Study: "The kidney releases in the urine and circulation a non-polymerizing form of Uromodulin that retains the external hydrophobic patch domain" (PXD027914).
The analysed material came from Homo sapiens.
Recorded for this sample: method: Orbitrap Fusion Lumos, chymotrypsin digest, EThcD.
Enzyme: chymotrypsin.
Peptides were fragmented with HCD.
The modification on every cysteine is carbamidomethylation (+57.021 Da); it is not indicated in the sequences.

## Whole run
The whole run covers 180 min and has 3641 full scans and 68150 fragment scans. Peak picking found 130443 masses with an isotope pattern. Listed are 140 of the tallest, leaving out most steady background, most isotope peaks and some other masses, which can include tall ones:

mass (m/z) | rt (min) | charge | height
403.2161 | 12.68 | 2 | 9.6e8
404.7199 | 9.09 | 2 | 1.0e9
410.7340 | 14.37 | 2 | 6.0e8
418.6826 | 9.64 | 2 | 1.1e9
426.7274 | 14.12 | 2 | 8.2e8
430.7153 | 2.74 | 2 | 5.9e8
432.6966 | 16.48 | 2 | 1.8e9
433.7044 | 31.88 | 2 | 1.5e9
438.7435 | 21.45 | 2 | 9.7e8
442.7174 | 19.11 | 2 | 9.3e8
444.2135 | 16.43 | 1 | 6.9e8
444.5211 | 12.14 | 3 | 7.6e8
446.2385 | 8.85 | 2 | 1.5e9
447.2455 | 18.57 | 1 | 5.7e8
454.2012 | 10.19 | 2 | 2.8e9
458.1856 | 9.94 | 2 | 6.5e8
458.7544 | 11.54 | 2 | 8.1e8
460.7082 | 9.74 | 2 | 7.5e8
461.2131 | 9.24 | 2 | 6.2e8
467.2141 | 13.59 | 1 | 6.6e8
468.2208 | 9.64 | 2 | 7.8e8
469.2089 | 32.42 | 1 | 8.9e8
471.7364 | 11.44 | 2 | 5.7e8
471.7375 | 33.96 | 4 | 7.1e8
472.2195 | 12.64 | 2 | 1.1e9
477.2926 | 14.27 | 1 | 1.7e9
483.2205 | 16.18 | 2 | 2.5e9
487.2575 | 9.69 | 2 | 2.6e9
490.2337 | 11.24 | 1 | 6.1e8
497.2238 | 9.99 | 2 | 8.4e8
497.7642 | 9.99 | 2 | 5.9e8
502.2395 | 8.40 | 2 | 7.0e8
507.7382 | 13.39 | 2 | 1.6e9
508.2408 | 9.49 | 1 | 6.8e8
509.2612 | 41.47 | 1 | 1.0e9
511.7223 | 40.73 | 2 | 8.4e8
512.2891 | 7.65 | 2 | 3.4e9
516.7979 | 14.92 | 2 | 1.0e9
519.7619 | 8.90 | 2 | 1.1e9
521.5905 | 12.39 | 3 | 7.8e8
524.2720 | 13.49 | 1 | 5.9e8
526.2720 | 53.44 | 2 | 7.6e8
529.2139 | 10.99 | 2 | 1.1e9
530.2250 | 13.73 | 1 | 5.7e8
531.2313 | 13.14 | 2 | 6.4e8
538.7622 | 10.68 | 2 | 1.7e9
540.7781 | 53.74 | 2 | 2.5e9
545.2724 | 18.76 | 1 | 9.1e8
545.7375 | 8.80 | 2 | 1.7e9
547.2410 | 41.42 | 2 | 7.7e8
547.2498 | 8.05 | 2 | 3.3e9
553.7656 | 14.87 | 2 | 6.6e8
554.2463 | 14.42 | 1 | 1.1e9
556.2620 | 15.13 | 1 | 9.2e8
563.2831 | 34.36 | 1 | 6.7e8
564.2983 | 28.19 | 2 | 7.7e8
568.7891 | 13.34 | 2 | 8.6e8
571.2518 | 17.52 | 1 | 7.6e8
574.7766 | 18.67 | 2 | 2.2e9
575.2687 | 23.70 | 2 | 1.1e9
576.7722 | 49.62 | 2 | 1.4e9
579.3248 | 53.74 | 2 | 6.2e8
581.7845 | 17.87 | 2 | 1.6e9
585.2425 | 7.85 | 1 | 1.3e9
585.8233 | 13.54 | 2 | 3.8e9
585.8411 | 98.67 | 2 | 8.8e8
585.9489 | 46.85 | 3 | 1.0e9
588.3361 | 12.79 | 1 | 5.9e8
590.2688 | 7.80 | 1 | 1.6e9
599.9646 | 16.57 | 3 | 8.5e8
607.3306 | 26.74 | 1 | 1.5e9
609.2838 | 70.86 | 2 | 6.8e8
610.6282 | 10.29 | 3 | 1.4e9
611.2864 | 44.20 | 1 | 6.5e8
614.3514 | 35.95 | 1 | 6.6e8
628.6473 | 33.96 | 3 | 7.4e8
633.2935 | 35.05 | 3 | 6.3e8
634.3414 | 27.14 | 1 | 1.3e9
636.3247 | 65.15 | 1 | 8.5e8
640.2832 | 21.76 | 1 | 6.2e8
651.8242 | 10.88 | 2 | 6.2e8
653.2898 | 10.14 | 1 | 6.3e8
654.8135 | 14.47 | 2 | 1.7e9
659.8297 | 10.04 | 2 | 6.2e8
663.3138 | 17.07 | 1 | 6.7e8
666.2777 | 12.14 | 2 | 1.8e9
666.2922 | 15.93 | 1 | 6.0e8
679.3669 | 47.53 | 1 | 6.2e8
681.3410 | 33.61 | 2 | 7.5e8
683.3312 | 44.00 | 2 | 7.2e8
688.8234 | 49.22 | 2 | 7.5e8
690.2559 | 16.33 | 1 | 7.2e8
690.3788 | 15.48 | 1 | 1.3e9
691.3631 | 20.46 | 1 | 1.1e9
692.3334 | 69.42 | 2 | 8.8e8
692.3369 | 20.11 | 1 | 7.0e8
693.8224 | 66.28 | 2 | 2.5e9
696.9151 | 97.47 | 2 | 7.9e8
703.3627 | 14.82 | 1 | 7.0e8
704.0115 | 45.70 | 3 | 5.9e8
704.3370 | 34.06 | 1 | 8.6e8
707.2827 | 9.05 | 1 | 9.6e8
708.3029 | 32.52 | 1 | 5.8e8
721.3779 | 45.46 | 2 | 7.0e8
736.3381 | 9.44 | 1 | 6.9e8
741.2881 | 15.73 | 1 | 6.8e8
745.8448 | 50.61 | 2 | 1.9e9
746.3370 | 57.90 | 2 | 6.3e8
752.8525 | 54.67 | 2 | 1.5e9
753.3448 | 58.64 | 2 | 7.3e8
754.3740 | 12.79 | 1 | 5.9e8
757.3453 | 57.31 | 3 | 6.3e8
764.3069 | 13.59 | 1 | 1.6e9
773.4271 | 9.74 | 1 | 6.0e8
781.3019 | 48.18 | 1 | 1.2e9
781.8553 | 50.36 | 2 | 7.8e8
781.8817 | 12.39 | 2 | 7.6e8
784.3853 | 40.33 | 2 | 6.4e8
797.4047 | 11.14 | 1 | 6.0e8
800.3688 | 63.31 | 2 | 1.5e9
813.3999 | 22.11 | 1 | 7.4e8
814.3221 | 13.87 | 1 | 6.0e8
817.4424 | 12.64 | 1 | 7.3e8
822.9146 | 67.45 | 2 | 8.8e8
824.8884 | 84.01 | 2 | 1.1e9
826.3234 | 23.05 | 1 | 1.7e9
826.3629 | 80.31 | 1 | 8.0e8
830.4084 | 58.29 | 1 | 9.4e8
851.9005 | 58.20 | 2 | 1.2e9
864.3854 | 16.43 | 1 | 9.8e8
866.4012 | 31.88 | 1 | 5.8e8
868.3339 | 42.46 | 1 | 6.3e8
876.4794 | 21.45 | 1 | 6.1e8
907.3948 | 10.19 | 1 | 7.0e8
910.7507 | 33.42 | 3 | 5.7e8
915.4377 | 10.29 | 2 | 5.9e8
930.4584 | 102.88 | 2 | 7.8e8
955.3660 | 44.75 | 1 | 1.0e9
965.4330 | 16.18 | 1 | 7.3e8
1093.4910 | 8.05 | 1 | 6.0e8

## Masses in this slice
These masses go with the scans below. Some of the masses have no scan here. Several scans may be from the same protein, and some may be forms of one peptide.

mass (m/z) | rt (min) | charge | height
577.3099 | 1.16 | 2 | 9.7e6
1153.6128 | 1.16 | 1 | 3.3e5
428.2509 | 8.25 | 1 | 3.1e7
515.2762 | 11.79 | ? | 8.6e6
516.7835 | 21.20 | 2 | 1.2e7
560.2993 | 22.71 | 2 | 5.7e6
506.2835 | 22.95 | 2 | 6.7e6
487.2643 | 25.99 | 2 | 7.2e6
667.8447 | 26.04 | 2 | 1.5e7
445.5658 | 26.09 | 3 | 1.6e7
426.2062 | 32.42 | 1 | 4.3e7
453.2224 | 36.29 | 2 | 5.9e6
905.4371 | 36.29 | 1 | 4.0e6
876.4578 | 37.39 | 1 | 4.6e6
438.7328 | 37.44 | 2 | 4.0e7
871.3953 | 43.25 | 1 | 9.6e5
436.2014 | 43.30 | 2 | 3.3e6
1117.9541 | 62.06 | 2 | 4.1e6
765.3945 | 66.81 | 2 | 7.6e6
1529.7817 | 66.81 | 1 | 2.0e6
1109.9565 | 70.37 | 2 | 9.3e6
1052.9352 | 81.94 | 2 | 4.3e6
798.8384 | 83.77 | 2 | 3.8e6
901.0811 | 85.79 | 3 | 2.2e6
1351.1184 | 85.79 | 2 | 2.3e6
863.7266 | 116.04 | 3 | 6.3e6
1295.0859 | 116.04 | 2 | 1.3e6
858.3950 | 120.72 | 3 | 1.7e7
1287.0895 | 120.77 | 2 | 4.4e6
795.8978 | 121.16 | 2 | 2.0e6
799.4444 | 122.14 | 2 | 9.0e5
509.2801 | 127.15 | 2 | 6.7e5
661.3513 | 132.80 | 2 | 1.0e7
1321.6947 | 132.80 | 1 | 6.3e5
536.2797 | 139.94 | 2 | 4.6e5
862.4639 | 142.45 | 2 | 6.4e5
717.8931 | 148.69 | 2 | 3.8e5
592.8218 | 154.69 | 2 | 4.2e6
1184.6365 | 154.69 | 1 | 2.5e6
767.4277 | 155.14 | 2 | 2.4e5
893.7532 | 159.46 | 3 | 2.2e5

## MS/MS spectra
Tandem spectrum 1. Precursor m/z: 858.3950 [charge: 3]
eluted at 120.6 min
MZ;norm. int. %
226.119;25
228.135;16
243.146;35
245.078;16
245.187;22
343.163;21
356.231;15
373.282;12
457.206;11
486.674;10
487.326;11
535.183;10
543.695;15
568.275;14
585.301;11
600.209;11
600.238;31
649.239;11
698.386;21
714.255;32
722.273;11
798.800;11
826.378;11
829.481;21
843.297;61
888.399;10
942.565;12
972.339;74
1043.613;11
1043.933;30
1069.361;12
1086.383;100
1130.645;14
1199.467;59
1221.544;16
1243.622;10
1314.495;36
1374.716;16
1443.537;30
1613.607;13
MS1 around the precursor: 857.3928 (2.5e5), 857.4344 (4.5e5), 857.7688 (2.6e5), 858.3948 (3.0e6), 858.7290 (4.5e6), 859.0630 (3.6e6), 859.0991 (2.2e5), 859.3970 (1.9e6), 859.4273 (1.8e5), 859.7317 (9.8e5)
Peptide matches:
1. HTMDDNEENLDESTIDNLNKIL (0.99)
Protein: Glutaminyl-peptide cyclotransferase (QPCT, Q16769)
Annotated peaks:
NL internal	228.135
NK internal	243.146
DE internal	245.078
y(2)	245.187
NLD internal	343.163
LNK internal	356.231
y(3)	373.282
DNLN internal	457.206
b(8)++	486.674
y(4)	487.326
b(9)-NH3++	535.183
b(9)++	543.695
b(5)	600.209
b(10)++	600.238
b(11)-NH3++	649.239
b(6)	714.255
b(12)++	722.273
y(7)	829.481
b(7)	843.297
y(8)	942.565
b(8)	972.339
y(9)	1043.613
b(18)++	1043.933
b(9)-NH3	1069.361
b(9)	1086.383
y(10)	1130.645
b(10)	1199.467
b(21)++	1221.544
b(11)	1314.495
y(12)	1374.716
b(12)	1443.537
b(14)-H2O	1613.607

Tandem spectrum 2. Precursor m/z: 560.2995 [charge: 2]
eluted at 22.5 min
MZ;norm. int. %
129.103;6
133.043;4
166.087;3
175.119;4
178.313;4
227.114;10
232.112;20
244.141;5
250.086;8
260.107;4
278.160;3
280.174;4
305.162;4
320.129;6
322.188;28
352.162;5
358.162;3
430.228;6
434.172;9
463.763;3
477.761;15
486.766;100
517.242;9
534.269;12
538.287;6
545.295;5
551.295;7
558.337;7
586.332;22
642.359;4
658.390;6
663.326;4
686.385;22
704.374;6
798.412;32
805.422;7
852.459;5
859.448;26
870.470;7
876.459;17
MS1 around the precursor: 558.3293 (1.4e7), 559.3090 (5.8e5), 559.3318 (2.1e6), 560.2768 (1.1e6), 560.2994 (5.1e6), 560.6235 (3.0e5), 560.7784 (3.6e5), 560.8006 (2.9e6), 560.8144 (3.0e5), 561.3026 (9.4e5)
Peptide matches:
1. SRATGIPDRF (0.99)
Protein: Immunoglobulin kappa variable 3-20 (IGKV3-20, P01619) (or a close relative)
Annotated peaks:
y(1)	166.087
b(2)-NH3	227.114
b(2)	244.141
y(2)-NH3	305.162
y(2)	322.188
b(9)++	477.761
y(4)-NH3	517.242
y(4)	534.269
prec-H2O++	551.295
a(6)	558.337
b(6)	586.332
y(6)	704.374
b(8)	798.412
y(7)	805.422
y(8)	876.459

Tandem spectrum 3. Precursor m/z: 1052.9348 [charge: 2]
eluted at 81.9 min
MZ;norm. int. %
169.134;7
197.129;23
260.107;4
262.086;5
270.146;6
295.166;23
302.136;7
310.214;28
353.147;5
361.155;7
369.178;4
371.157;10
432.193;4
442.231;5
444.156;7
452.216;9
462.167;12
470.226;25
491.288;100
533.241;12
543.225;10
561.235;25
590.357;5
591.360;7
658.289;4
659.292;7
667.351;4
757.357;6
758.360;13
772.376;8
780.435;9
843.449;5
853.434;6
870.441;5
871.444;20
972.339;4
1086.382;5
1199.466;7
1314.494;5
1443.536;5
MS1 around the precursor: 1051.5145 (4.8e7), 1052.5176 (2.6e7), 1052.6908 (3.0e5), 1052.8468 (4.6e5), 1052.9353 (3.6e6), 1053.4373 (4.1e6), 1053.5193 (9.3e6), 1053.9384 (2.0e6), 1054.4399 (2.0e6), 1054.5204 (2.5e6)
Relative to scan 1, the neutral mass is about 468.31 Da lighter. Recurring here: scan 1's b(8), b(9), b(10), b(11) and b(12).
Peptide matches:
1. HTMDDNEENLDESTIDNL (0.90)
Protein: Glutaminyl-peptide cyclotransferase (QPCT, Q16769)
Annotated peaks:
b(8)	972.339
b(9)	1086.382
b(10)	1199.466
b(11)	1314.494
b(12)	1443.536

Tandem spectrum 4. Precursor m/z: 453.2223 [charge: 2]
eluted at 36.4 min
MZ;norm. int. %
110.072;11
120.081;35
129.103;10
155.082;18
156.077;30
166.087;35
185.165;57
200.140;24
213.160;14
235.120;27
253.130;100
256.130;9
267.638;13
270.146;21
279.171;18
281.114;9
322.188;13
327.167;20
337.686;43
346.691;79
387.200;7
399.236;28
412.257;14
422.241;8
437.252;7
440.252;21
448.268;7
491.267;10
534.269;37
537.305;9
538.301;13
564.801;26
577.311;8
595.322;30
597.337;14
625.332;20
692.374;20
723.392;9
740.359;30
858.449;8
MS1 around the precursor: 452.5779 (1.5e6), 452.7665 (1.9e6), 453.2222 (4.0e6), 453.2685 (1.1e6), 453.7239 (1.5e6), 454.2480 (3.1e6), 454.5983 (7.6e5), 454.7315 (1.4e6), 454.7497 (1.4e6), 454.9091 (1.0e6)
Peptide matches:
1. RLEPEDF (0.85)
Protein: Immunoglobulin kappa variable 3-20 (IGKV3-20, P01619) (or a close relative)
Annotated peaks:
imm(F)	120.081
y(1)	166.087
y(2)	281.114
b(3)	399.236
a(5)	597.337
b(5)	625.332
b(6)	740.359

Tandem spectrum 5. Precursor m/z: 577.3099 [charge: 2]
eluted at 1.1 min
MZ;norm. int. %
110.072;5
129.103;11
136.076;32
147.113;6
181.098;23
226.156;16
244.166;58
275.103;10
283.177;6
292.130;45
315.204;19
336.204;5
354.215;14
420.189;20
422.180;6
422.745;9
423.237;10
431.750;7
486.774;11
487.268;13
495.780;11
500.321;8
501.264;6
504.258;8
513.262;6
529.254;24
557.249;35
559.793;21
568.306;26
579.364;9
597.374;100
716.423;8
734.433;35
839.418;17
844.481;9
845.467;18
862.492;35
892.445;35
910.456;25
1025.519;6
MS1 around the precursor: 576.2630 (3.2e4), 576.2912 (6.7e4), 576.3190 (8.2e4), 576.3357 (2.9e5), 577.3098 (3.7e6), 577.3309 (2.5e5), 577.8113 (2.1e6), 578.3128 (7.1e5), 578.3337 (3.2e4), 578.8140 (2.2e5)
Peptide matches:
1. YQQHPGKAPK (0.99)
Protein: Immunoglobulin lambda variable 2-14 (IGLV2-14, P01704) (or a close relative)
Annotated peaks:
imm(H)	110.072
y(1)-H2O	129.103
imm(Y)	136.076
y(1)	147.113
y(2)-H2O	226.156
y(2)	244.166
b(2)-NH3	275.103
PGK internal	283.177
b(2)	292.130
y(3)	315.204
PGKA internal	354.215
b(3)	420.189
y(8)-NH3++	423.237
y(8)++	431.750
y(9)-NH3++	487.268
y(9)++	495.780
y(5)	500.321
b(9)++	504.258
a(4)	529.254
b(4)	557.249
prec-H2O++	568.306
y(6)	597.374
y(7)	734.433
b(7)	839.418
y(8)-NH3	845.467
y(8)	862.492
b(8)-H2O	892.445
b(8)	910.456

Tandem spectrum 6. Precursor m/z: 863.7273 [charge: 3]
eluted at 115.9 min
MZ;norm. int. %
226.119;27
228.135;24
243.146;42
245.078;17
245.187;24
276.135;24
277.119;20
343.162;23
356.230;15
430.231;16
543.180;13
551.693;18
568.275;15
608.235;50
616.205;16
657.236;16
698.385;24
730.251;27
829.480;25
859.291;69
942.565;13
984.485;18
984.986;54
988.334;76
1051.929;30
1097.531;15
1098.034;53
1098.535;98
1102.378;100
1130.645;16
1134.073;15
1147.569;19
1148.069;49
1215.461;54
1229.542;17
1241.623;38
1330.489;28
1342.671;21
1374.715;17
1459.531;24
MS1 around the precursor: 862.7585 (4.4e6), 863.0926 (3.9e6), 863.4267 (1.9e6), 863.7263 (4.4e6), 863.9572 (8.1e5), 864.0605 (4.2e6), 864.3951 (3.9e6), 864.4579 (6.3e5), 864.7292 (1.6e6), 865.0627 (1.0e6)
Compared with scan 1, the neutral mass is about 16.00 Da heavier. Shared peaks include scan 1's y(2), y(7), y(8), y(10) and y(12). Shifted by that mass: scan 1's b(5) to 616.205, b(6) to 730.251, b(7) to 859.291, b(8) to 988.334, b(9) to 1102.378.
Peptide matches:
1. HTM(+15.99)DDNEENLDESTIDNLNKIL (0.99)
Protein: Glutaminyl-peptide cyclotransferase (QPCT, Q16769)
Annotated peaks:
NL internal	228.135
NK internal	243.146
DE internal	245.078
y(2)	245.187
NLD internal	343.162
LNK internal	356.230
b(9)-NH3++	543.180
b(9)++	551.693
b(10)++	608.235
b(5)	616.205
b(11)-NH3++	657.236
b(6)	730.251
y(7)	829.480
b(7)	859.291
y(8)	942.565
b(8)	988.334
b(18)++	1051.929
b(9)	1102.378
y(10)	1130.645
b(10)	1215.461
b(21)++	1229.542
b(11)	1330.489
y(12)	1374.715
b(12)	1459.531

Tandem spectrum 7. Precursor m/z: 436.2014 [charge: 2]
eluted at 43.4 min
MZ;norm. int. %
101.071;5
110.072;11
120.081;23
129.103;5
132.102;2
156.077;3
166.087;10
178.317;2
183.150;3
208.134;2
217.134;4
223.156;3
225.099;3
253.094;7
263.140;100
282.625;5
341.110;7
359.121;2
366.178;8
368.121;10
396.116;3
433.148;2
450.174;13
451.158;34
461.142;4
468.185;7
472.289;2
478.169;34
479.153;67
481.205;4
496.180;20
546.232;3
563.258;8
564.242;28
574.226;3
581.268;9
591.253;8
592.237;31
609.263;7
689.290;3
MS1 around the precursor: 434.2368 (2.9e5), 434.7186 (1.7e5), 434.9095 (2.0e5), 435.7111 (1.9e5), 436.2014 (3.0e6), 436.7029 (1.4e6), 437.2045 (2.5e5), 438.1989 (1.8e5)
Peptide matches:
1. QDDHIPF (0.98)
Protein: Glutaminyl-peptide cyclotransferase (QPCT, Q16769)
Annotated peaks:
a(1)	101.071
imm(H)	110.072
imm(F)	120.081
y(1)	166.087
DH-CO internal	225.099
DH internal	253.094
y(2)	263.140
b(3)-H2O	341.110
b(3)	359.121
DHI internal	366.178
DDH internal	368.121
a(4)	468.185
b(4)-H2O	478.169
b(4)-NH3	479.153
DDHI internal	481.205
b(4)	496.180
a(5)	581.268
b(5)-H2O	591.253
b(5)-NH3	592.237
b(5)	609.263
b(6)-NH3	689.290

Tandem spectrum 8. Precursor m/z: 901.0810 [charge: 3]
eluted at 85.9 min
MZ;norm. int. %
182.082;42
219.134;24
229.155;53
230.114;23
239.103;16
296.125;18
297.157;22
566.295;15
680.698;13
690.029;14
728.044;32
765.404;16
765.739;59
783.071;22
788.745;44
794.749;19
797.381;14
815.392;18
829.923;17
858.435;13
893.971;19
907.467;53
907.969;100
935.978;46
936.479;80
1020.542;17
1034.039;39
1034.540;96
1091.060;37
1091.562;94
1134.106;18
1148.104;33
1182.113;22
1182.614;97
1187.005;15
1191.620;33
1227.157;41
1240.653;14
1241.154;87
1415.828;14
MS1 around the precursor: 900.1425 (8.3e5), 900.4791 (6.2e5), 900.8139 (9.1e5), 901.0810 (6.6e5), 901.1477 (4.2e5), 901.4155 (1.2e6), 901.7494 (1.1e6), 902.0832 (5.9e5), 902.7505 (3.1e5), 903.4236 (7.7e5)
Peptide matches:
1. TQPASVSGSPGQSITISCTGTSSDVGGY (0.60)
Protein: Immunoglobulin lambda variable 2-14 (IGLV2-14, P01704), if the peptide is right
Annotated peaks:
y(1)	182.082
b(2)	230.114
y(2)	239.103
y(3)	296.125
b(6)-H2O	566.295
b(9)-H2O	797.381
b(9)	815.392

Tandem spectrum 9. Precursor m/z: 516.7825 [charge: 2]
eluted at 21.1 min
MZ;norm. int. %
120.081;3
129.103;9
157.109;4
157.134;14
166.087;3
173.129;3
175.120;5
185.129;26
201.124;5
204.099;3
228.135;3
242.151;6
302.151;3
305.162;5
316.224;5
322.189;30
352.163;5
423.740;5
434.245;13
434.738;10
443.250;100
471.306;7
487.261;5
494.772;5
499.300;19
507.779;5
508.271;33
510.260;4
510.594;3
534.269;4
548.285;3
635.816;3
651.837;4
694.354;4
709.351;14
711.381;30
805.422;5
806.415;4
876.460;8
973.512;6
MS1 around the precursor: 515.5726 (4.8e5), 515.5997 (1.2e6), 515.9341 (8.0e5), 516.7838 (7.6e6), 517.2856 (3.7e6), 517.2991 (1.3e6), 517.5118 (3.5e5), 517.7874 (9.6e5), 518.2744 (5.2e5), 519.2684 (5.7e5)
Relative to scan 2, this peptide measures about 87.03 Da lighter. Recurring here: scan 2's y(1), y(2), y(4), y(7) and y(8). Shifted by that mass, divided by the ion's charge: that scan's b(6) to 499.300 (b(5) here), b(8) to 711.381 (b(7) here), b(9)++ to 434.245 (b(8)++ here).
Peptide matches:
1. RATGIPDRF (0.99)
Protein: Immunoglobulin kappa variable 3-20 (IGKV3-20, P01619) (or a close relative)
Annotated peaks:
imm(F)	120.081
y(1)	166.087
y(2)-NH3	305.162
y(2)	322.189
b(8)++	434.245
a(5)	471.306
b(5)	499.300
prec-H2O++	507.779
prec-NH3++	508.271
y(4)	534.269
b(7)-NH3	694.354
b(7)	711.381
y(7)	805.422
y(8)	876.460

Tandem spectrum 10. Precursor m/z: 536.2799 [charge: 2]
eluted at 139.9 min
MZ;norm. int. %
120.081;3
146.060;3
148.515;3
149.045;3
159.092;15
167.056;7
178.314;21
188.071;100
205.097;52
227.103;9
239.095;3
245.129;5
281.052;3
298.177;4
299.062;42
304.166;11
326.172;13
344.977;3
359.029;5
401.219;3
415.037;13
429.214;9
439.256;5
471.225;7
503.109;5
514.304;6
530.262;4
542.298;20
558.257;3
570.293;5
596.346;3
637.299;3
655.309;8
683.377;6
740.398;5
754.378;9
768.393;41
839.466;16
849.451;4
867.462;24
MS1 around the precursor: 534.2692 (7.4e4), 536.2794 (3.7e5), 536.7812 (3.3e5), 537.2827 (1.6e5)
Peptide matches:
1. IPSPFPEVW (0.80)
Protein: Glutaminyl-peptide cyclotransferase (QPCT, Q16769), if the peptide is right
Annotated peaks:
imm(F)	120.081
imm(W)	159.092
y(1)	205.097
b(3)	298.177
y(2)	304.166
PEV internal	326.172
PSPF internal	429.214
PFPE internal	471.225
a(5)	514.304
y(4)	530.262
b(5)	542.298
PFPEV internal	570.293
PSPFPE internal	655.309
a(7)	740.398
b(7)	768.393
a(8)	839.466
b(8)-H2O	849.451
b(8)	867.462

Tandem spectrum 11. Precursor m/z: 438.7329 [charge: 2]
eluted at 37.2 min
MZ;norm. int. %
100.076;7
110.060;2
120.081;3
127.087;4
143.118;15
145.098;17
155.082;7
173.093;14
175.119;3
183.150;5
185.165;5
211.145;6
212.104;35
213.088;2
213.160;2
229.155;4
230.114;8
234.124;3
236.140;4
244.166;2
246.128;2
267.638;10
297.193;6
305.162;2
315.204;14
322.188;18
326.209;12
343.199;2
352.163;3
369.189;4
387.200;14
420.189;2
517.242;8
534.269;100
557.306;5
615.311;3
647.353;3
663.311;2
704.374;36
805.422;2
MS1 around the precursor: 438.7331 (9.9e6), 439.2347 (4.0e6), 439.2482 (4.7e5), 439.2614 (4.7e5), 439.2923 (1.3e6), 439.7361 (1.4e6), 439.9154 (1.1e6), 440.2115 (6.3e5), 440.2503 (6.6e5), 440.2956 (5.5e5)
Relative to scan 9, the neutral mass is about 156.10 Da lighter. The peaks in common include that scan's y(2), y(4) and y(7). Moved by the same mass: scan 9's b(5) to 343.199 (b(4) here).
Peptide matches:
1. ATGIPDRF (0.99)
Protein: Immunoglobulin kappa variable 3-20 (IGKV3-20, P01619) (or a close relative)
Annotated peaks:
imm(F)	120.081
a(2)	145.098
b(2)-H2O	155.082
b(2)	173.093
IP-CO internal	183.150
IP internal	211.145
b(3)-H2O	212.104
PD internal	213.088
b(3)	230.114
y(4)++	267.638
y(2)-NH3	305.162
a(4)	315.204
y(2)	322.188
b(4)	343.199
PDR internal	369.189
y(3)-NH3	420.189
y(4)-NH3	517.242
y(4)	534.269
y(5)	647.353
y(6)	704.374
y(7)	805.422

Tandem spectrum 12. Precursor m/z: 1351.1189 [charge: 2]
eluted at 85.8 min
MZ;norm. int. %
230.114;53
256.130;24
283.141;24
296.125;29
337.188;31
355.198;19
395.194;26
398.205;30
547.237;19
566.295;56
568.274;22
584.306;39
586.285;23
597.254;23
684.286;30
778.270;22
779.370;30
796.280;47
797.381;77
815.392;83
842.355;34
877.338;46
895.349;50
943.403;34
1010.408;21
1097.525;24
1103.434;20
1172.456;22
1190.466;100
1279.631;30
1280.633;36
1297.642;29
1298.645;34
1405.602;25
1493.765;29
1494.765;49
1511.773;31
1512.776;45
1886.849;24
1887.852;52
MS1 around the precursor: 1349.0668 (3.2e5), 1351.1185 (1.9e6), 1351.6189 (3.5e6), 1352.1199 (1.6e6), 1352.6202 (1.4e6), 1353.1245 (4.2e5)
Peptide matches:
1. TQPASVSGSPGQSITISCTGTSSDVGGY (0.99)
Protein: Immunoglobulin lambda variable 2-14 (IGLV2-14, P01704)
Annotated peaks:
b(2)	230.114
PAS internal	256.130
PGQ internal	283.141
y(3)	296.125
PASV internal	355.198
y(4)	395.194
b(4)	398.205
b(6)-H2O	566.295
b(6)	584.306
y(6)	597.254
y(7)	684.286
b(9)-H2O	797.381
b(9)	815.392
y(9)	842.355
y(10)	943.403
b(12)	1097.525
y(11)	1103.434
y(12)-H2O	1172.456
y(12)	1190.466
b(14)-H2O	1279.631
b(14)-H2O isotope	1280.633
b(14)	1297.642
b(14) isotope	1298.645
b(16)-H2O	1493.765
b(16)-H2O isotope	1494.765
b(16)	1511.773
b(16) isotope	1512.776
y(19)	1886.849
y(19) isotope	1887.852

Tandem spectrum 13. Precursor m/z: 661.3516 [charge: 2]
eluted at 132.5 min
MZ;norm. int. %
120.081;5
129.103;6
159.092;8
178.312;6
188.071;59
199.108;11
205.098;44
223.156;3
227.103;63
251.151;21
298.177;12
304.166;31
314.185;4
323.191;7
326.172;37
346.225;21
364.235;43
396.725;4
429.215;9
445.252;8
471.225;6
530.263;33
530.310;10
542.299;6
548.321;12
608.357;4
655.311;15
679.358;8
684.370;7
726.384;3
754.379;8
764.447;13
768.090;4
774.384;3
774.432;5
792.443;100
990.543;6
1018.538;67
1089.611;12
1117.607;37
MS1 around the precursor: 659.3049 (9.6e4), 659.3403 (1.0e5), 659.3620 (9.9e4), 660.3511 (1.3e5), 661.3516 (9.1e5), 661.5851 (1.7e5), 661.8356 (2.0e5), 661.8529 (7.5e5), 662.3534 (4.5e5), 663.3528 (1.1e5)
Peptide matches:
1. HLIPSPFPEVW (0.99)
Protein: Glutaminyl-peptide cyclotransferase (QPCT, Q16769)
Annotated peaks:
imm(F)	120.081
imm(W)	159.092
PE-CO internal	199.108
y(1)	205.098
a(2)	223.156
PE internal	227.103
b(2)	251.151
IPS internal	298.177
y(2)	304.166
b(6)-H2O++	314.185
b(6)++	323.191
PEV internal	326.172
b(3)-H2O	346.225
b(3)	364.235
b(7)++	396.725
PSPF internal	429.215
b(8)++	445.252
PFPE internal	471.225
y(4)	530.263
b(5)-H2O	530.310
b(5)	548.321
PSPFPE internal	655.311
a(7)	764.447
y(6)	774.384
b(7)-H2O	774.432
b(7)	792.443
a(9)	990.543
b(9)	1018.538
a(10)	1089.611
b(10)	1117.607

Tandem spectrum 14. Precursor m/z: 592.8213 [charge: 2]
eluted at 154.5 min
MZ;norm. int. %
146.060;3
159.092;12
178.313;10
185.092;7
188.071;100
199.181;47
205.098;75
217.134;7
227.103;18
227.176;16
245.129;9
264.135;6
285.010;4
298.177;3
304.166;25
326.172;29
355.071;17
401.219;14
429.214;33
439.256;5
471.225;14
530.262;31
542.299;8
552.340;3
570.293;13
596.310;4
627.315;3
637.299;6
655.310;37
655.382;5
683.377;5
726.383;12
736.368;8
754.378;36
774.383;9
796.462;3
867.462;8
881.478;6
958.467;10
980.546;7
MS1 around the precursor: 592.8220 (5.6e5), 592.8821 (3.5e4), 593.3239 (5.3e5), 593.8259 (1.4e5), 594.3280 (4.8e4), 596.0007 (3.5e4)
Against scan 13, this peptide measures about 137.06 Da lighter. Shared peaks include that scan's y(1), y(2), y(4) and y(6). Moved by the same mass: scan 13's b(3) to 227.176 (b(2) here), b(7) to 655.382 (b(6) here), b(9) to 881.478 (b(8) here), b(10) to 980.546 (b(9) here).
Peptide matches:
1. LIPSPFPEVW (0.99)
Protein: Glutaminyl-peptide cyclotransferase (QPCT, Q16769)
Annotated peaks:
imm(W)	159.092
a(2)	199.181
y(1)	205.098
b(2)	227.176
IPS internal	298.177
y(2)	304.166
PEV internal	326.172
PSPF internal	429.214
PFPE internal	471.225
y(4)	530.262
PFPEV internal	570.293
PSPFPE internal	655.310
b(6)	655.382
y(6)	774.383
b(8)	881.478
y(8)	958.467
b(9)	980.546

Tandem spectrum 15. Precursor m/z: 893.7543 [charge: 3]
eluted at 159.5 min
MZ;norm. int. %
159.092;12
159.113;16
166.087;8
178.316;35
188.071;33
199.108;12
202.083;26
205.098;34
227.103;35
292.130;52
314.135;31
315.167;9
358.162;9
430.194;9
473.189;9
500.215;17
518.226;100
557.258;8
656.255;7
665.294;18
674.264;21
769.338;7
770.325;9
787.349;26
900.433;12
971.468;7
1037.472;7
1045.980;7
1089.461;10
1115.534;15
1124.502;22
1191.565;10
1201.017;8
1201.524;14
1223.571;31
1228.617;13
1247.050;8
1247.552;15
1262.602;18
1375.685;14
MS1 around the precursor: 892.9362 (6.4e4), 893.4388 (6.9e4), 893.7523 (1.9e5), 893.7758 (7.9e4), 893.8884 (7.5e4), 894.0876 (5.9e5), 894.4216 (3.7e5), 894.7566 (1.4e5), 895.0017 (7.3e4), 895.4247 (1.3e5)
Peptide matches: not identified

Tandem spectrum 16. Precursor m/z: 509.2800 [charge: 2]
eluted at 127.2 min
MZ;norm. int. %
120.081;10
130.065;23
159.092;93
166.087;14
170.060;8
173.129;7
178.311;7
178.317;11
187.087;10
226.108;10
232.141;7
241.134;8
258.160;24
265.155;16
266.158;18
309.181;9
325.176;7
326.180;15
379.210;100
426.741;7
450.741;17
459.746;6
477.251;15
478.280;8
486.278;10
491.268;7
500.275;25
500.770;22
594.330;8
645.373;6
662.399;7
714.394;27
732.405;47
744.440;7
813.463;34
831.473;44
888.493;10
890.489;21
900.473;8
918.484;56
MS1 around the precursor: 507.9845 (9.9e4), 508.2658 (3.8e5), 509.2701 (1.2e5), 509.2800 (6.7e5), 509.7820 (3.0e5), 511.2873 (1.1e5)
Peptide matches: unknown

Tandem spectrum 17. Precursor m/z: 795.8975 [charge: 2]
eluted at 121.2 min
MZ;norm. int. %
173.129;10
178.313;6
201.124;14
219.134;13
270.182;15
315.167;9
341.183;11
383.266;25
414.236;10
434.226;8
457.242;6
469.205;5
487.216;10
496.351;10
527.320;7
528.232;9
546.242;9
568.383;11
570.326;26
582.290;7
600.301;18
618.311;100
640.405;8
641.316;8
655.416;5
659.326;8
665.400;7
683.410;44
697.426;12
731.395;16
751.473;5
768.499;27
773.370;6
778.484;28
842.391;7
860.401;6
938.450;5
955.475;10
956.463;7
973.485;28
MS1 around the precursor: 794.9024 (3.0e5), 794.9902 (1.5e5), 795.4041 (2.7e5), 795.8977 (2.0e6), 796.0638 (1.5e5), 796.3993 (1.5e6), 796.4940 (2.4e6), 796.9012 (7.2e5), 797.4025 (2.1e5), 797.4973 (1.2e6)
Peptide matches:
1. SLTDELSNLPSTGGSL (0.90)
Protein: Charged multivesicular body protein 2a (CHMP2A, O43633)
Annotated peaks:
a(2)	173.129
b(2)	201.124
y(2)	219.134
y(4)-H2O	315.167
y(5)	434.226
PSTGGS internal	487.216
b(5)-H2O	528.232
b(5)	546.242
y(7)-H2O	600.301
y(7)	618.311
b(6)-H2O	641.316
b(6)	659.326
y(8)	731.395
b(8)-H2O	842.391
b(8)	860.401
b(9)-H2O	955.475
b(9)-NH3	956.463
b(9)	973.485

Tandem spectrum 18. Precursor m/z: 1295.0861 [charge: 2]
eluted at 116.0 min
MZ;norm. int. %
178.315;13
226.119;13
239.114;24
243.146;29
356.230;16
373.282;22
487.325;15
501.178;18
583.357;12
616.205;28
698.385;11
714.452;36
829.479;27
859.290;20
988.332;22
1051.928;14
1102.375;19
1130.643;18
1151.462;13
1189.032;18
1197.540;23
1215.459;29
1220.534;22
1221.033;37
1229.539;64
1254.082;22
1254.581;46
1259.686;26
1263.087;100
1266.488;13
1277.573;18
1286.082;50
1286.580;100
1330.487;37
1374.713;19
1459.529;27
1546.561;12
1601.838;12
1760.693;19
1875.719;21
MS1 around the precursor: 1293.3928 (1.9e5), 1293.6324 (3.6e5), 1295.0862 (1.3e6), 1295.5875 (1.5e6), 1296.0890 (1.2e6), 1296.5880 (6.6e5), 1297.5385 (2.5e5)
The same neutral mass as scan 6, at another charge and at about the same time. The peaks in common include that scan's b(10), b(11), b(12), b(18)++, b(21)++, y(7), y(10) and y(12).
Peptide matches:
1. HTM(+15.99)DDNEENLDESTIDNLNKIL (0.99)
Protein: Glutaminyl-peptide cyclotransferase (QPCT, Q16769)
Annotated peaks:
b(2)	239.114
NK internal	243.146
LNK internal	356.230
y(3)	373.282
y(4)	487.325
b(4)	501.178
b(5)	616.205
y(6)	714.452
y(7)	829.479
b(7)	859.290
b(8)	988.332
b(18)++	1051.928
b(9)	1102.375
y(10)	1130.643
b(10)-CH4SO	1151.462
b(10)	1215.459
b(21)-H2O++	1220.534
b(21)-NH3++	1221.033
b(21)++	1229.539
y(11)	1259.686
prec-CH4SO++	1263.087
b(11)-CH4SO	1266.488
prec-H2O++	1286.082
prec-NH3++	1286.580
b(11)	1330.487
y(12)	1374.713
b(12)	1459.529
b(13)	1546.561
y(14)	1601.838
b(15)	1760.693
b(16)	1875.719

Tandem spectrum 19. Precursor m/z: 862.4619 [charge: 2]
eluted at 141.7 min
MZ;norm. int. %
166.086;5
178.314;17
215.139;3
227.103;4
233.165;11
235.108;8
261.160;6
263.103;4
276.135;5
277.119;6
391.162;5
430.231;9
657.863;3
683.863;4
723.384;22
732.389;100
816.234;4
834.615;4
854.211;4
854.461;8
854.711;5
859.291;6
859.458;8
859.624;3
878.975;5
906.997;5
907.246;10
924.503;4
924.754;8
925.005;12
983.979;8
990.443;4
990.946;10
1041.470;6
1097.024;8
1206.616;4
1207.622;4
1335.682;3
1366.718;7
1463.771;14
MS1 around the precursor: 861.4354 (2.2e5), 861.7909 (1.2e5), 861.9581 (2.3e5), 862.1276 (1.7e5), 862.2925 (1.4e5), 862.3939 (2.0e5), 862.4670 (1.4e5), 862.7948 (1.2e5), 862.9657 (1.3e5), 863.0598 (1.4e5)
Peptide matches: no peptide assigned

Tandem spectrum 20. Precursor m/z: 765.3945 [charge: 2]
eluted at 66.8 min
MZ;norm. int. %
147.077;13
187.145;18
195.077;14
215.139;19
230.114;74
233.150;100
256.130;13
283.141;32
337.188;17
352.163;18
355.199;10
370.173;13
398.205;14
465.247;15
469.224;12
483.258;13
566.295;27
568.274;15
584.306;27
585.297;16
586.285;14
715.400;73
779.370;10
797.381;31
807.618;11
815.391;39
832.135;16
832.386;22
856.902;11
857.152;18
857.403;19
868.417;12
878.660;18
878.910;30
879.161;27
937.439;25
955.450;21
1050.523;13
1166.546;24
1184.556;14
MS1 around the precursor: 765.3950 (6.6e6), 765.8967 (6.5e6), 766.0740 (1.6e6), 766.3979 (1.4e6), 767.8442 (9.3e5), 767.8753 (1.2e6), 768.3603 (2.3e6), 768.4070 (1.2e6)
Relative to scan 12, this peptide measures about 1171.45 Da lighter. Recurring here: that scan's b(2), b(4), b(6) and b(9). Moved by the same mass: scan 12's y(19) to 715.400 (y(7) here).
Peptide matches:
1. TQPASVSGSPGQSITI (0.90)
Protein: Immunoglobulin lambda variable 2-14 (IGLV2-14, P01704) (or a close relative)
Annotated peaks:
y(2)-H2O	215.139
b(2)	230.114
y(2)	233.150
PAS internal	256.130
PGQ internal	283.141
PASV internal	355.199
SPGQ internal	370.173
b(4)	398.205
PGQSI internal	483.258
b(6)-H2O	566.295
b(6)	584.306
y(7)	715.400
b(9)-H2O	797.381
b(9)	815.391
b(13)-H2O	1166.546
b(13)	1184.556

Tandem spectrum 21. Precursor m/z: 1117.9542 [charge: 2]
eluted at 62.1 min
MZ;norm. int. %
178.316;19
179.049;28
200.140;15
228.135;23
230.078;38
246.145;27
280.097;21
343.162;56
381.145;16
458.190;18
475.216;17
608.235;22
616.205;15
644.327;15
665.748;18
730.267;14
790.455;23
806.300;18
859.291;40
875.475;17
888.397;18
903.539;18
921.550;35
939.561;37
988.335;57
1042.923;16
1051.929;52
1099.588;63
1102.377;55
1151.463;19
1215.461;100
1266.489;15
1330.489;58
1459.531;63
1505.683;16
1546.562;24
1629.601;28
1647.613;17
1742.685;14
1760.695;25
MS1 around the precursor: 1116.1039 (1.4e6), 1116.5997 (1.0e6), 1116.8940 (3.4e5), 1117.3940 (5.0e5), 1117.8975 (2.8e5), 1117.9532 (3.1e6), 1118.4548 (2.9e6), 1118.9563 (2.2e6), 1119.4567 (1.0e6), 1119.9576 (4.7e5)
Compared with scan 18, the neutral mass is about 354.26 Da lighter. Recurring here: scan 18's b(8), b(9), b(10), b(11), b(12), b(13), b(15) and b(18)++. Shifted by that mass: that scan's y(7) to 475.216 (y(4) here).
Peptide matches:
1. HTM(+15.99)DDNEENLDESTIDNLN (0.95)
Protein: Glutaminyl-peptide cyclotransferase (QPCT, Q16769)
Annotated peaks:
y(2)-H2O	228.135
DN internal	230.078
y(2)	246.145
y(3)-NH3	343.162
y(4)-NH3	458.190
y(4)	475.216
b(10)++	608.235
b(5)	616.205
b(11)++	665.748
b(12)++	730.267
b(7)	859.291
y(8)-NH3	888.397
b(8)	988.335
b(18)-H2O++	1042.923
b(18)++	1051.929
b(9)	1102.377
b(10)-CH4SO	1151.463
b(10)	1215.461
b(11)-CH4SO	1266.489
b(11)	1330.489
b(12)	1459.531
b(13)	1546.562
b(14)-H2O	1629.601
b(14)	1647.613
b(15)-H2O	1742.685
b(15)	1760.695

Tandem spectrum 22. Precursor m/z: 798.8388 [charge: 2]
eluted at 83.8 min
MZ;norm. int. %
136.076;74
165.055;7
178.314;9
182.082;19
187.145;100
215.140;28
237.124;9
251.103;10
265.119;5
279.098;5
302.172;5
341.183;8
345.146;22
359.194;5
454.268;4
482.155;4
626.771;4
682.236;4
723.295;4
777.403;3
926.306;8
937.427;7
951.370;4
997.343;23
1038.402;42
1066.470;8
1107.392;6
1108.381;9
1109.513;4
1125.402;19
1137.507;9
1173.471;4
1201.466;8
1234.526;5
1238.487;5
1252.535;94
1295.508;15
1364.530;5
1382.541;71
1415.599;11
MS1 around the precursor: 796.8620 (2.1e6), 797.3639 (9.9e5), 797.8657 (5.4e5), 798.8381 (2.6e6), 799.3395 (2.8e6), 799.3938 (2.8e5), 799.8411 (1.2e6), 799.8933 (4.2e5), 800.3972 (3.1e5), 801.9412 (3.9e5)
Peptide matches:
1. TISGLQAEDEADYY with a sodium ion in place of a proton (+21.982 Da); the site is not settled (0.90)
Protein: Immunoglobulin lambda variable 2-14 (IGLV2-14, P01704) (or a close relative)
Annotated peaks:
imm(Y)	136.076
y(1)	182.082
a(2)	187.145
b(2)	215.140
DY-CO internal	251.103
DY internal	279.098
b(3)	302.172
b(4)-H2O	341.183
y(2)	345.146
b(4)	359.194
b(5)-H2O	454.268
y(7)	926.306
b(9)	937.427
y(8)	997.343
b(10)	1066.470
y(9)-H2O	1107.392
y(9)-NH3	1108.381
a(11)	1109.513
y(9)	1125.402
b(11)	1137.507
b(12)-H2O	1234.526
y(10)	1238.487
b(12)	1252.535
y(11)	1295.508
y(12)-H2O	1364.530
y(12)	1382.541
b(13)	1415.599

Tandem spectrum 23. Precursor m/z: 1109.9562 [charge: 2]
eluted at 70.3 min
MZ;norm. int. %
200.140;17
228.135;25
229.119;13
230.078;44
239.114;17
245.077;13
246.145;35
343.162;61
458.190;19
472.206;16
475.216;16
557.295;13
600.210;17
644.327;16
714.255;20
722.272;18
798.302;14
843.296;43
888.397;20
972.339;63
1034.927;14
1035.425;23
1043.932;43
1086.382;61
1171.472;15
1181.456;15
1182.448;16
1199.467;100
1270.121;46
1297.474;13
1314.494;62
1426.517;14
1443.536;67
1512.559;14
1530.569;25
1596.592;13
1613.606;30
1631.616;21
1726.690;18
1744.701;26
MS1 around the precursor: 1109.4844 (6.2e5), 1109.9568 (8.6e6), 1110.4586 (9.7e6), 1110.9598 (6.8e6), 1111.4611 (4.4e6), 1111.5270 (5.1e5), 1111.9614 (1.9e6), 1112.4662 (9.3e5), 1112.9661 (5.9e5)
Relative to scan 21, this peptide measures about 16.00 Da lighter. Recurring here: that scan's y(2) and y(4). Shifted by that mass: scan 21's b(5) to 600.210, b(7) to 843.296, b(8) to 972.339, b(9) to 1086.382, b(10) to 1199.467.
Peptide matches:
1. HTMDDNEENLDESTIDNLN (0.99)
Protein: Glutaminyl-peptide cyclotransferase (QPCT, Q16769)
Annotated peaks:
y(2)-H2O	228.135
y(2)-NH3	229.119
DN internal	230.078
b(2)	239.114
DE internal	245.077
y(2)	246.145
y(3)-NH3	343.162
y(4)-NH3	458.190
ENLD internal	472.206
y(4)	475.216
b(5)	600.210
b(6)	714.255
b(12)++	722.272
b(7)	843.296
y(8)-NH3	888.397
b(8)	972.339
b(18)-H2O++	1034.927
b(18)-NH3++	1035.425
b(18)++	1043.932
b(9)	1086.382
a(10)	1171.472
b(10)-H2O	1181.456
b(10)-NH3	1182.448
b(10)	1199.467
b(11)-NH3	1297.474
b(11)	1314.494
b(12)-NH3	1426.517
b(12)	1443.536
b(13)-H2O	1512.559
b(13)	1530.569
b(14)-H2O	1613.606
b(14)	1631.616
b(15)-H2O	1726.690
b(15)	1744.701

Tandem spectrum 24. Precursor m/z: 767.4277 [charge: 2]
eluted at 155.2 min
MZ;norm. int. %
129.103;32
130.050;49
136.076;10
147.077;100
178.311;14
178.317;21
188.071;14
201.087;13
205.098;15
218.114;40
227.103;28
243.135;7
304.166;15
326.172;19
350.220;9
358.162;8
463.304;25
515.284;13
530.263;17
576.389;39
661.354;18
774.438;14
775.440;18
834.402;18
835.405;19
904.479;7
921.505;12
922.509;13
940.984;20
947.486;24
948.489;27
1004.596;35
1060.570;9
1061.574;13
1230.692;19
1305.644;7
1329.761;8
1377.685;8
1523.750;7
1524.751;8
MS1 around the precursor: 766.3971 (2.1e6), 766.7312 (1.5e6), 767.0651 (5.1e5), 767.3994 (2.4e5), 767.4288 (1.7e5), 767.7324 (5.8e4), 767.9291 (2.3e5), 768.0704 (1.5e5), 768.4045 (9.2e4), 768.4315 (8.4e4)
Compared with scan 13, this peptide measures about 212.15 Da heavier. Shared peaks include scan 13's y(1), y(2) and y(4). Shifted by that mass: that scan's b(2) to 463.304 (b(4) here), b(3) to 576.389 (b(5) here), b(7) to 1004.596 (b(9) here), b(9) to 1230.692 (b(11) here), b(10) to 1329.761 (b(12) here).
Peptide matches:
1. VLHLIPSPFPEVW (0.99)
Protein: Glutaminyl-peptide cyclotransferase (QPCT, Q16769)
Annotated peaks:
y(1)	205.098
y(2)	304.166
PEV internal	326.172
b(3)	350.220
b(4)	463.304
y(4)	530.263
b(5)	576.389
y(11)++	661.354
b(9)	1004.596
b(11)	1230.692
b(12)	1329.761

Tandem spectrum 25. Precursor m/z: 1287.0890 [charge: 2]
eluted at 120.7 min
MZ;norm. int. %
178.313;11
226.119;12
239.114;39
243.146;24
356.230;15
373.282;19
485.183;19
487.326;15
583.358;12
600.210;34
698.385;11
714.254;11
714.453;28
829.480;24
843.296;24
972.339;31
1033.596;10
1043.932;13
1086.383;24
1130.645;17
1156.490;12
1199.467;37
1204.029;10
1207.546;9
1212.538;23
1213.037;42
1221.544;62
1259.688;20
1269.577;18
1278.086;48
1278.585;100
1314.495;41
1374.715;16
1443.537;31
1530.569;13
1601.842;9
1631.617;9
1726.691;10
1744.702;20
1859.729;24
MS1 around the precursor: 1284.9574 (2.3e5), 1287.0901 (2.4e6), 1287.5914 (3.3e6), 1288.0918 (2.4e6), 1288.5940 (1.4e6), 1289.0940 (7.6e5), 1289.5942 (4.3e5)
Same neutral mass as scan 1, in a different charge state and at about the same time. The peaks in common include scan 1's b(12), b(18)++, b(21)++, y(3), y(4), y(7), y(10) and y(12).
Peptide matches:
1. HTMDDNEENLDESTIDNLNKIL (0.99)
Protein: Glutaminyl-peptide cyclotransferase (QPCT, Q16769)
Annotated peaks:
b(2)	239.114
NK internal	243.146
LNK internal	356.230
y(3)	373.282
b(4)	485.183
y(4)	487.326
b(5)	600.210
b(6)	714.254
y(6)	714.453
y(7)	829.480
b(7)	843.296
b(8)	972.339
b(18)++	1043.932
b(9)	1086.383
y(10)	1130.645
b(20)-NH3++	1156.490
b(10)	1199.467
b(21)-H2O++	1212.538
b(21)-NH3++	1213.037
b(21)++	1221.544
y(11)	1259.688
prec-H2O++	1278.086
prec-NH3++	1278.585
b(11)	1314.495
y(12)	1374.715
b(12)	1443.537
b(13)	1530.569
y(14)	1601.842
b(14)	1631.617
b(15)-H2O	1726.691
b(15)	1744.702
b(16)	1859.729

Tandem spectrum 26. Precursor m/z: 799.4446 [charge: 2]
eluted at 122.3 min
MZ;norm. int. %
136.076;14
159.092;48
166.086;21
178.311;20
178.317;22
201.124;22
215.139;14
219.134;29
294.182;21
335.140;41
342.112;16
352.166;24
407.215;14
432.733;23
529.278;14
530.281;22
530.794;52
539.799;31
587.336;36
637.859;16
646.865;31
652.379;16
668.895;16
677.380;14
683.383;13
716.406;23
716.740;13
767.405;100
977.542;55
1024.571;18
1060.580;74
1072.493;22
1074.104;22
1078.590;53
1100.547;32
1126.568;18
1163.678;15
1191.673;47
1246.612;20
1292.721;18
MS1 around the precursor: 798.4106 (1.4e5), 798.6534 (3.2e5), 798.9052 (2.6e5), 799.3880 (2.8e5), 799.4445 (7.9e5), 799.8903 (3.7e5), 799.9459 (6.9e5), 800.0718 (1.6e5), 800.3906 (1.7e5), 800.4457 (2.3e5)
Peptide matches:
1. RIPADVDPLTITSSL (0.99)
Protein: Alpha-crystallin B chain (CRYAB, P02511)
Annotated peaks:
y(2)-H2O	201.124
LT internal	215.139
y(2)	219.134
y(4)	407.215
b(8)++	432.733
b(10)-H2O++	530.794
b(10)++	539.799
b(11)-H2O++	587.336
b(12)-H2O++	637.859
b(12)++	646.865
b(6)	652.379
b(7)	767.405
b(9)	977.542
b(10)-H2O	1060.580
b(10)	1078.590
a(11)	1163.678
b(11)	1191.673
b(12)	1292.721

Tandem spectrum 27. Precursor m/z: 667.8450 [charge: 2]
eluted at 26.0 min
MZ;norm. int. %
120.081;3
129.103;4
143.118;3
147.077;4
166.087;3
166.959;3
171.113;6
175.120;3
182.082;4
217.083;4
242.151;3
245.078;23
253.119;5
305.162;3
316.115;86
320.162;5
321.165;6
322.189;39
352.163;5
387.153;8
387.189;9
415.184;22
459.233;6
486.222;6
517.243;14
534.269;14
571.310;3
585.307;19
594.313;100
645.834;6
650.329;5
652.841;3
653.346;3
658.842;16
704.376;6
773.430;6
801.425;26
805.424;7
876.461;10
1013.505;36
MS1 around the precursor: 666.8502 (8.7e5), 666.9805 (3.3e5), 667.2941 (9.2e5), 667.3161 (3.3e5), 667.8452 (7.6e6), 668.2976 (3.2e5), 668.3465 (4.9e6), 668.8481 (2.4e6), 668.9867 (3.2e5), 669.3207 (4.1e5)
Compared with scan 2, this peptide measures about 215.09 Da heavier. Recurring here: that scan's y(1), y(2), y(4), y(6), y(7) and y(8). Shifted by that mass, divided by the ion's charge: that scan's b(2) to 459.233 (b(5) here), b(6) to 801.425 (b(9) here), b(8) to 1013.505 (b(11) here), b(9)++ to 585.307 (b(12)++ here).
Peptide matches:
1. GASSRATGIPDRF (0.99)
Protein: Immunoglobulin kappa variable 3-20 (IGKV3-20, P01619)
Annotated peaks:
imm(F)	120.081
y(1)	166.087
y(2)-NH3	305.162
y(2)	322.189
b(5)	459.233
y(4)-NH3	517.243
y(4)	534.269
b(12)++	585.307
prec-H2O++	658.842
y(6)	704.376
a(9)	773.430
b(9)	801.425
y(7)	805.424
y(8)	876.461
b(11)	1013.505

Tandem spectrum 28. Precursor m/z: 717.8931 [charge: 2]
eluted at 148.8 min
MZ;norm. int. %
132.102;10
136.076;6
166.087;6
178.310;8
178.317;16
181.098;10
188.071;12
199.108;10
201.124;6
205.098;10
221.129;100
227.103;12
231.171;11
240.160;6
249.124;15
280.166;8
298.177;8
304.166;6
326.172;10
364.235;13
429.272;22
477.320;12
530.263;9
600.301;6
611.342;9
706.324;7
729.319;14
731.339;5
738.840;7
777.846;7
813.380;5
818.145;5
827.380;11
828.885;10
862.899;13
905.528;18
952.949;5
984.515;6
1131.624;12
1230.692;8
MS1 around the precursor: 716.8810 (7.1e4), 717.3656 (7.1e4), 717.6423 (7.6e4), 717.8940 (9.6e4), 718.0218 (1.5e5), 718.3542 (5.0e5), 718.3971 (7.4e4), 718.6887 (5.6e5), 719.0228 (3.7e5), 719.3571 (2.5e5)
Against scan 24, the neutral mass is about 99.07 Da lighter. Shared peaks include that scan's y(1), y(2) and y(4). Shifted by that mass: scan 24's b(4) to 364.235 (b(3) here), b(5) to 477.320 (b(4) here), b(9) to 905.528 (b(8) here), b(11) to 1131.624 (b(10) here), b(12) to 1230.692 (b(11) here).
Peptide matches:
1. LHLIPSPFPEVW (0.90)
Protein: Glutaminyl-peptide cyclotransferase (QPCT, Q16769)
Annotated peaks:
y(1)	205.098
y(2)	304.166
b(3)	364.235
b(4)	477.320
y(4)	530.263
b(8)	905.528
b(10)	1131.624
b(11)	1230.692

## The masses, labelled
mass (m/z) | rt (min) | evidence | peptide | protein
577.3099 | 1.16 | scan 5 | YQQHPGKAPK | IGLV2-14 (or a close relative)
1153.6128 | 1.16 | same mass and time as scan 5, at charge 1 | YQQHPGKAPK | IGLV2-14 (or a close relative)
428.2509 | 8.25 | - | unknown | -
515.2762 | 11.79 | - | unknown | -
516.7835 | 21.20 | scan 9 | RATGIPDRF | IGKV3-20 (or a close relative)
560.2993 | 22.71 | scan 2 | SRATGIPDRF | IGKV3-20 (or a close relative)
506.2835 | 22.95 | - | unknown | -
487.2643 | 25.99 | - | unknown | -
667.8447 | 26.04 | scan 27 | GASSRATGIPDRF | IGKV3-20
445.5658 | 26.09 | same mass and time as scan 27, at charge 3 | GASSRATGIPDRF | IGKV3-20
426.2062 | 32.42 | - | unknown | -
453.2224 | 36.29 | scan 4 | RLEPEDF | IGKV3-20 (or a close relative)
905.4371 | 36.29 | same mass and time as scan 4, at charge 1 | RLEPEDF | IGKV3-20 (or a close relative)
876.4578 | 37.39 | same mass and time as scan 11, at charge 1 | ATGIPDRF | IGKV3-20 (or a close relative)
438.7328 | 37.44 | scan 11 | ATGIPDRF | IGKV3-20 (or a close relative)
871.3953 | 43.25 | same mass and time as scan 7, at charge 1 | QDDHIPF | QPCT
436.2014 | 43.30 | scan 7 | QDDHIPF | QPCT
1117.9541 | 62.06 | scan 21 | HTM(+15.99)DDNEENLDESTIDNLN | QPCT
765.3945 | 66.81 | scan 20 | TQPASVSGSPGQSITI | IGLV2-14 (or a close relative)
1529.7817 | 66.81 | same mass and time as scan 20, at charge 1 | TQPASVSGSPGQSITI | IGLV2-14 (or a close relative)
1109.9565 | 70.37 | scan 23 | HTMDDNEENLDESTIDNLN | QPCT
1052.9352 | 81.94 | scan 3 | HTMDDNEENLDESTIDNL | QPCT
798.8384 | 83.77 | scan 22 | TISGLQAEDEADYY plus a sodium ion in place of a proton (+21.982 Da), site not determined | IGLV2-14 (or a close relative)
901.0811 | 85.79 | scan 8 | TQPASVSGSPGQSITISCTGTSSDVGGY (uncertain) | IGLV2-14, if the peptide is right
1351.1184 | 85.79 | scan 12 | TQPASVSGSPGQSITISCTGTSSDVGGY | IGLV2-14
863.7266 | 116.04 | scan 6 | HTM(+15.99)DDNEENLDESTIDNLNKIL | QPCT
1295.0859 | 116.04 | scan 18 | HTM(+15.99)DDNEENLDESTIDNLNKIL | QPCT
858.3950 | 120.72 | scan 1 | HTMDDNEENLDESTIDNLNKIL | QPCT
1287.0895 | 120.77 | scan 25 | HTMDDNEENLDESTIDNLNKIL | QPCT
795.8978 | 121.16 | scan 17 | SLTDELSNLPSTGGSL | CHMP2A
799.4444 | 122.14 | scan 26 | RIPADVDPLTITSSL | CRYAB
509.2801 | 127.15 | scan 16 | unknown | -
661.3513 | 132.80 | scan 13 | HLIPSPFPEVW | QPCT
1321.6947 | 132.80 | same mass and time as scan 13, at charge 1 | HLIPSPFPEVW | QPCT
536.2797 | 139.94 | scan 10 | IPSPFPEVW (uncertain) | QPCT, if the peptide is right
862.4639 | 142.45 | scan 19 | unknown | -
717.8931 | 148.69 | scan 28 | LHLIPSPFPEVW | QPCT
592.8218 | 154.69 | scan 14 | LIPSPFPEVW | QPCT
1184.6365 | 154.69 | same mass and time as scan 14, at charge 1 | LIPSPFPEVW | QPCT
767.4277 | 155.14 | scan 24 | VLHLIPSPFPEVW | QPCT
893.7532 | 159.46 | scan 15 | unknown | -

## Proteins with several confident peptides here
- Scans 1, 3, 6, 7, 13, 14, 18, 21, 23, 24, 25 and 28: 8 peptides of Glutaminyl-peptide cyclotransferase (QPCT, Q16769). These scans cover residues 304-310 and 317-351 of its 361 residues. Scan 10 may belong here too.
- Scans 2, 4, 9, 11 and 27: 5 peptides of Immunoglobulin kappa variable 3-20 (IGKV3-20, P01619). These scans cover residues 71-83 and 98-104 of its 116 residues. 4 of the peptides could also come from a close relative.
- Scans 5, 12, 20 and 22: 4 peptides of Immunoglobulin lambda variable 2-14 (IGLV2-14, P01704). These scans cover residues 24-51, 57-66 and 95-108 of its 120 residues. 3 of the peptides could also come from a close relative. Scan 8 may belong here too.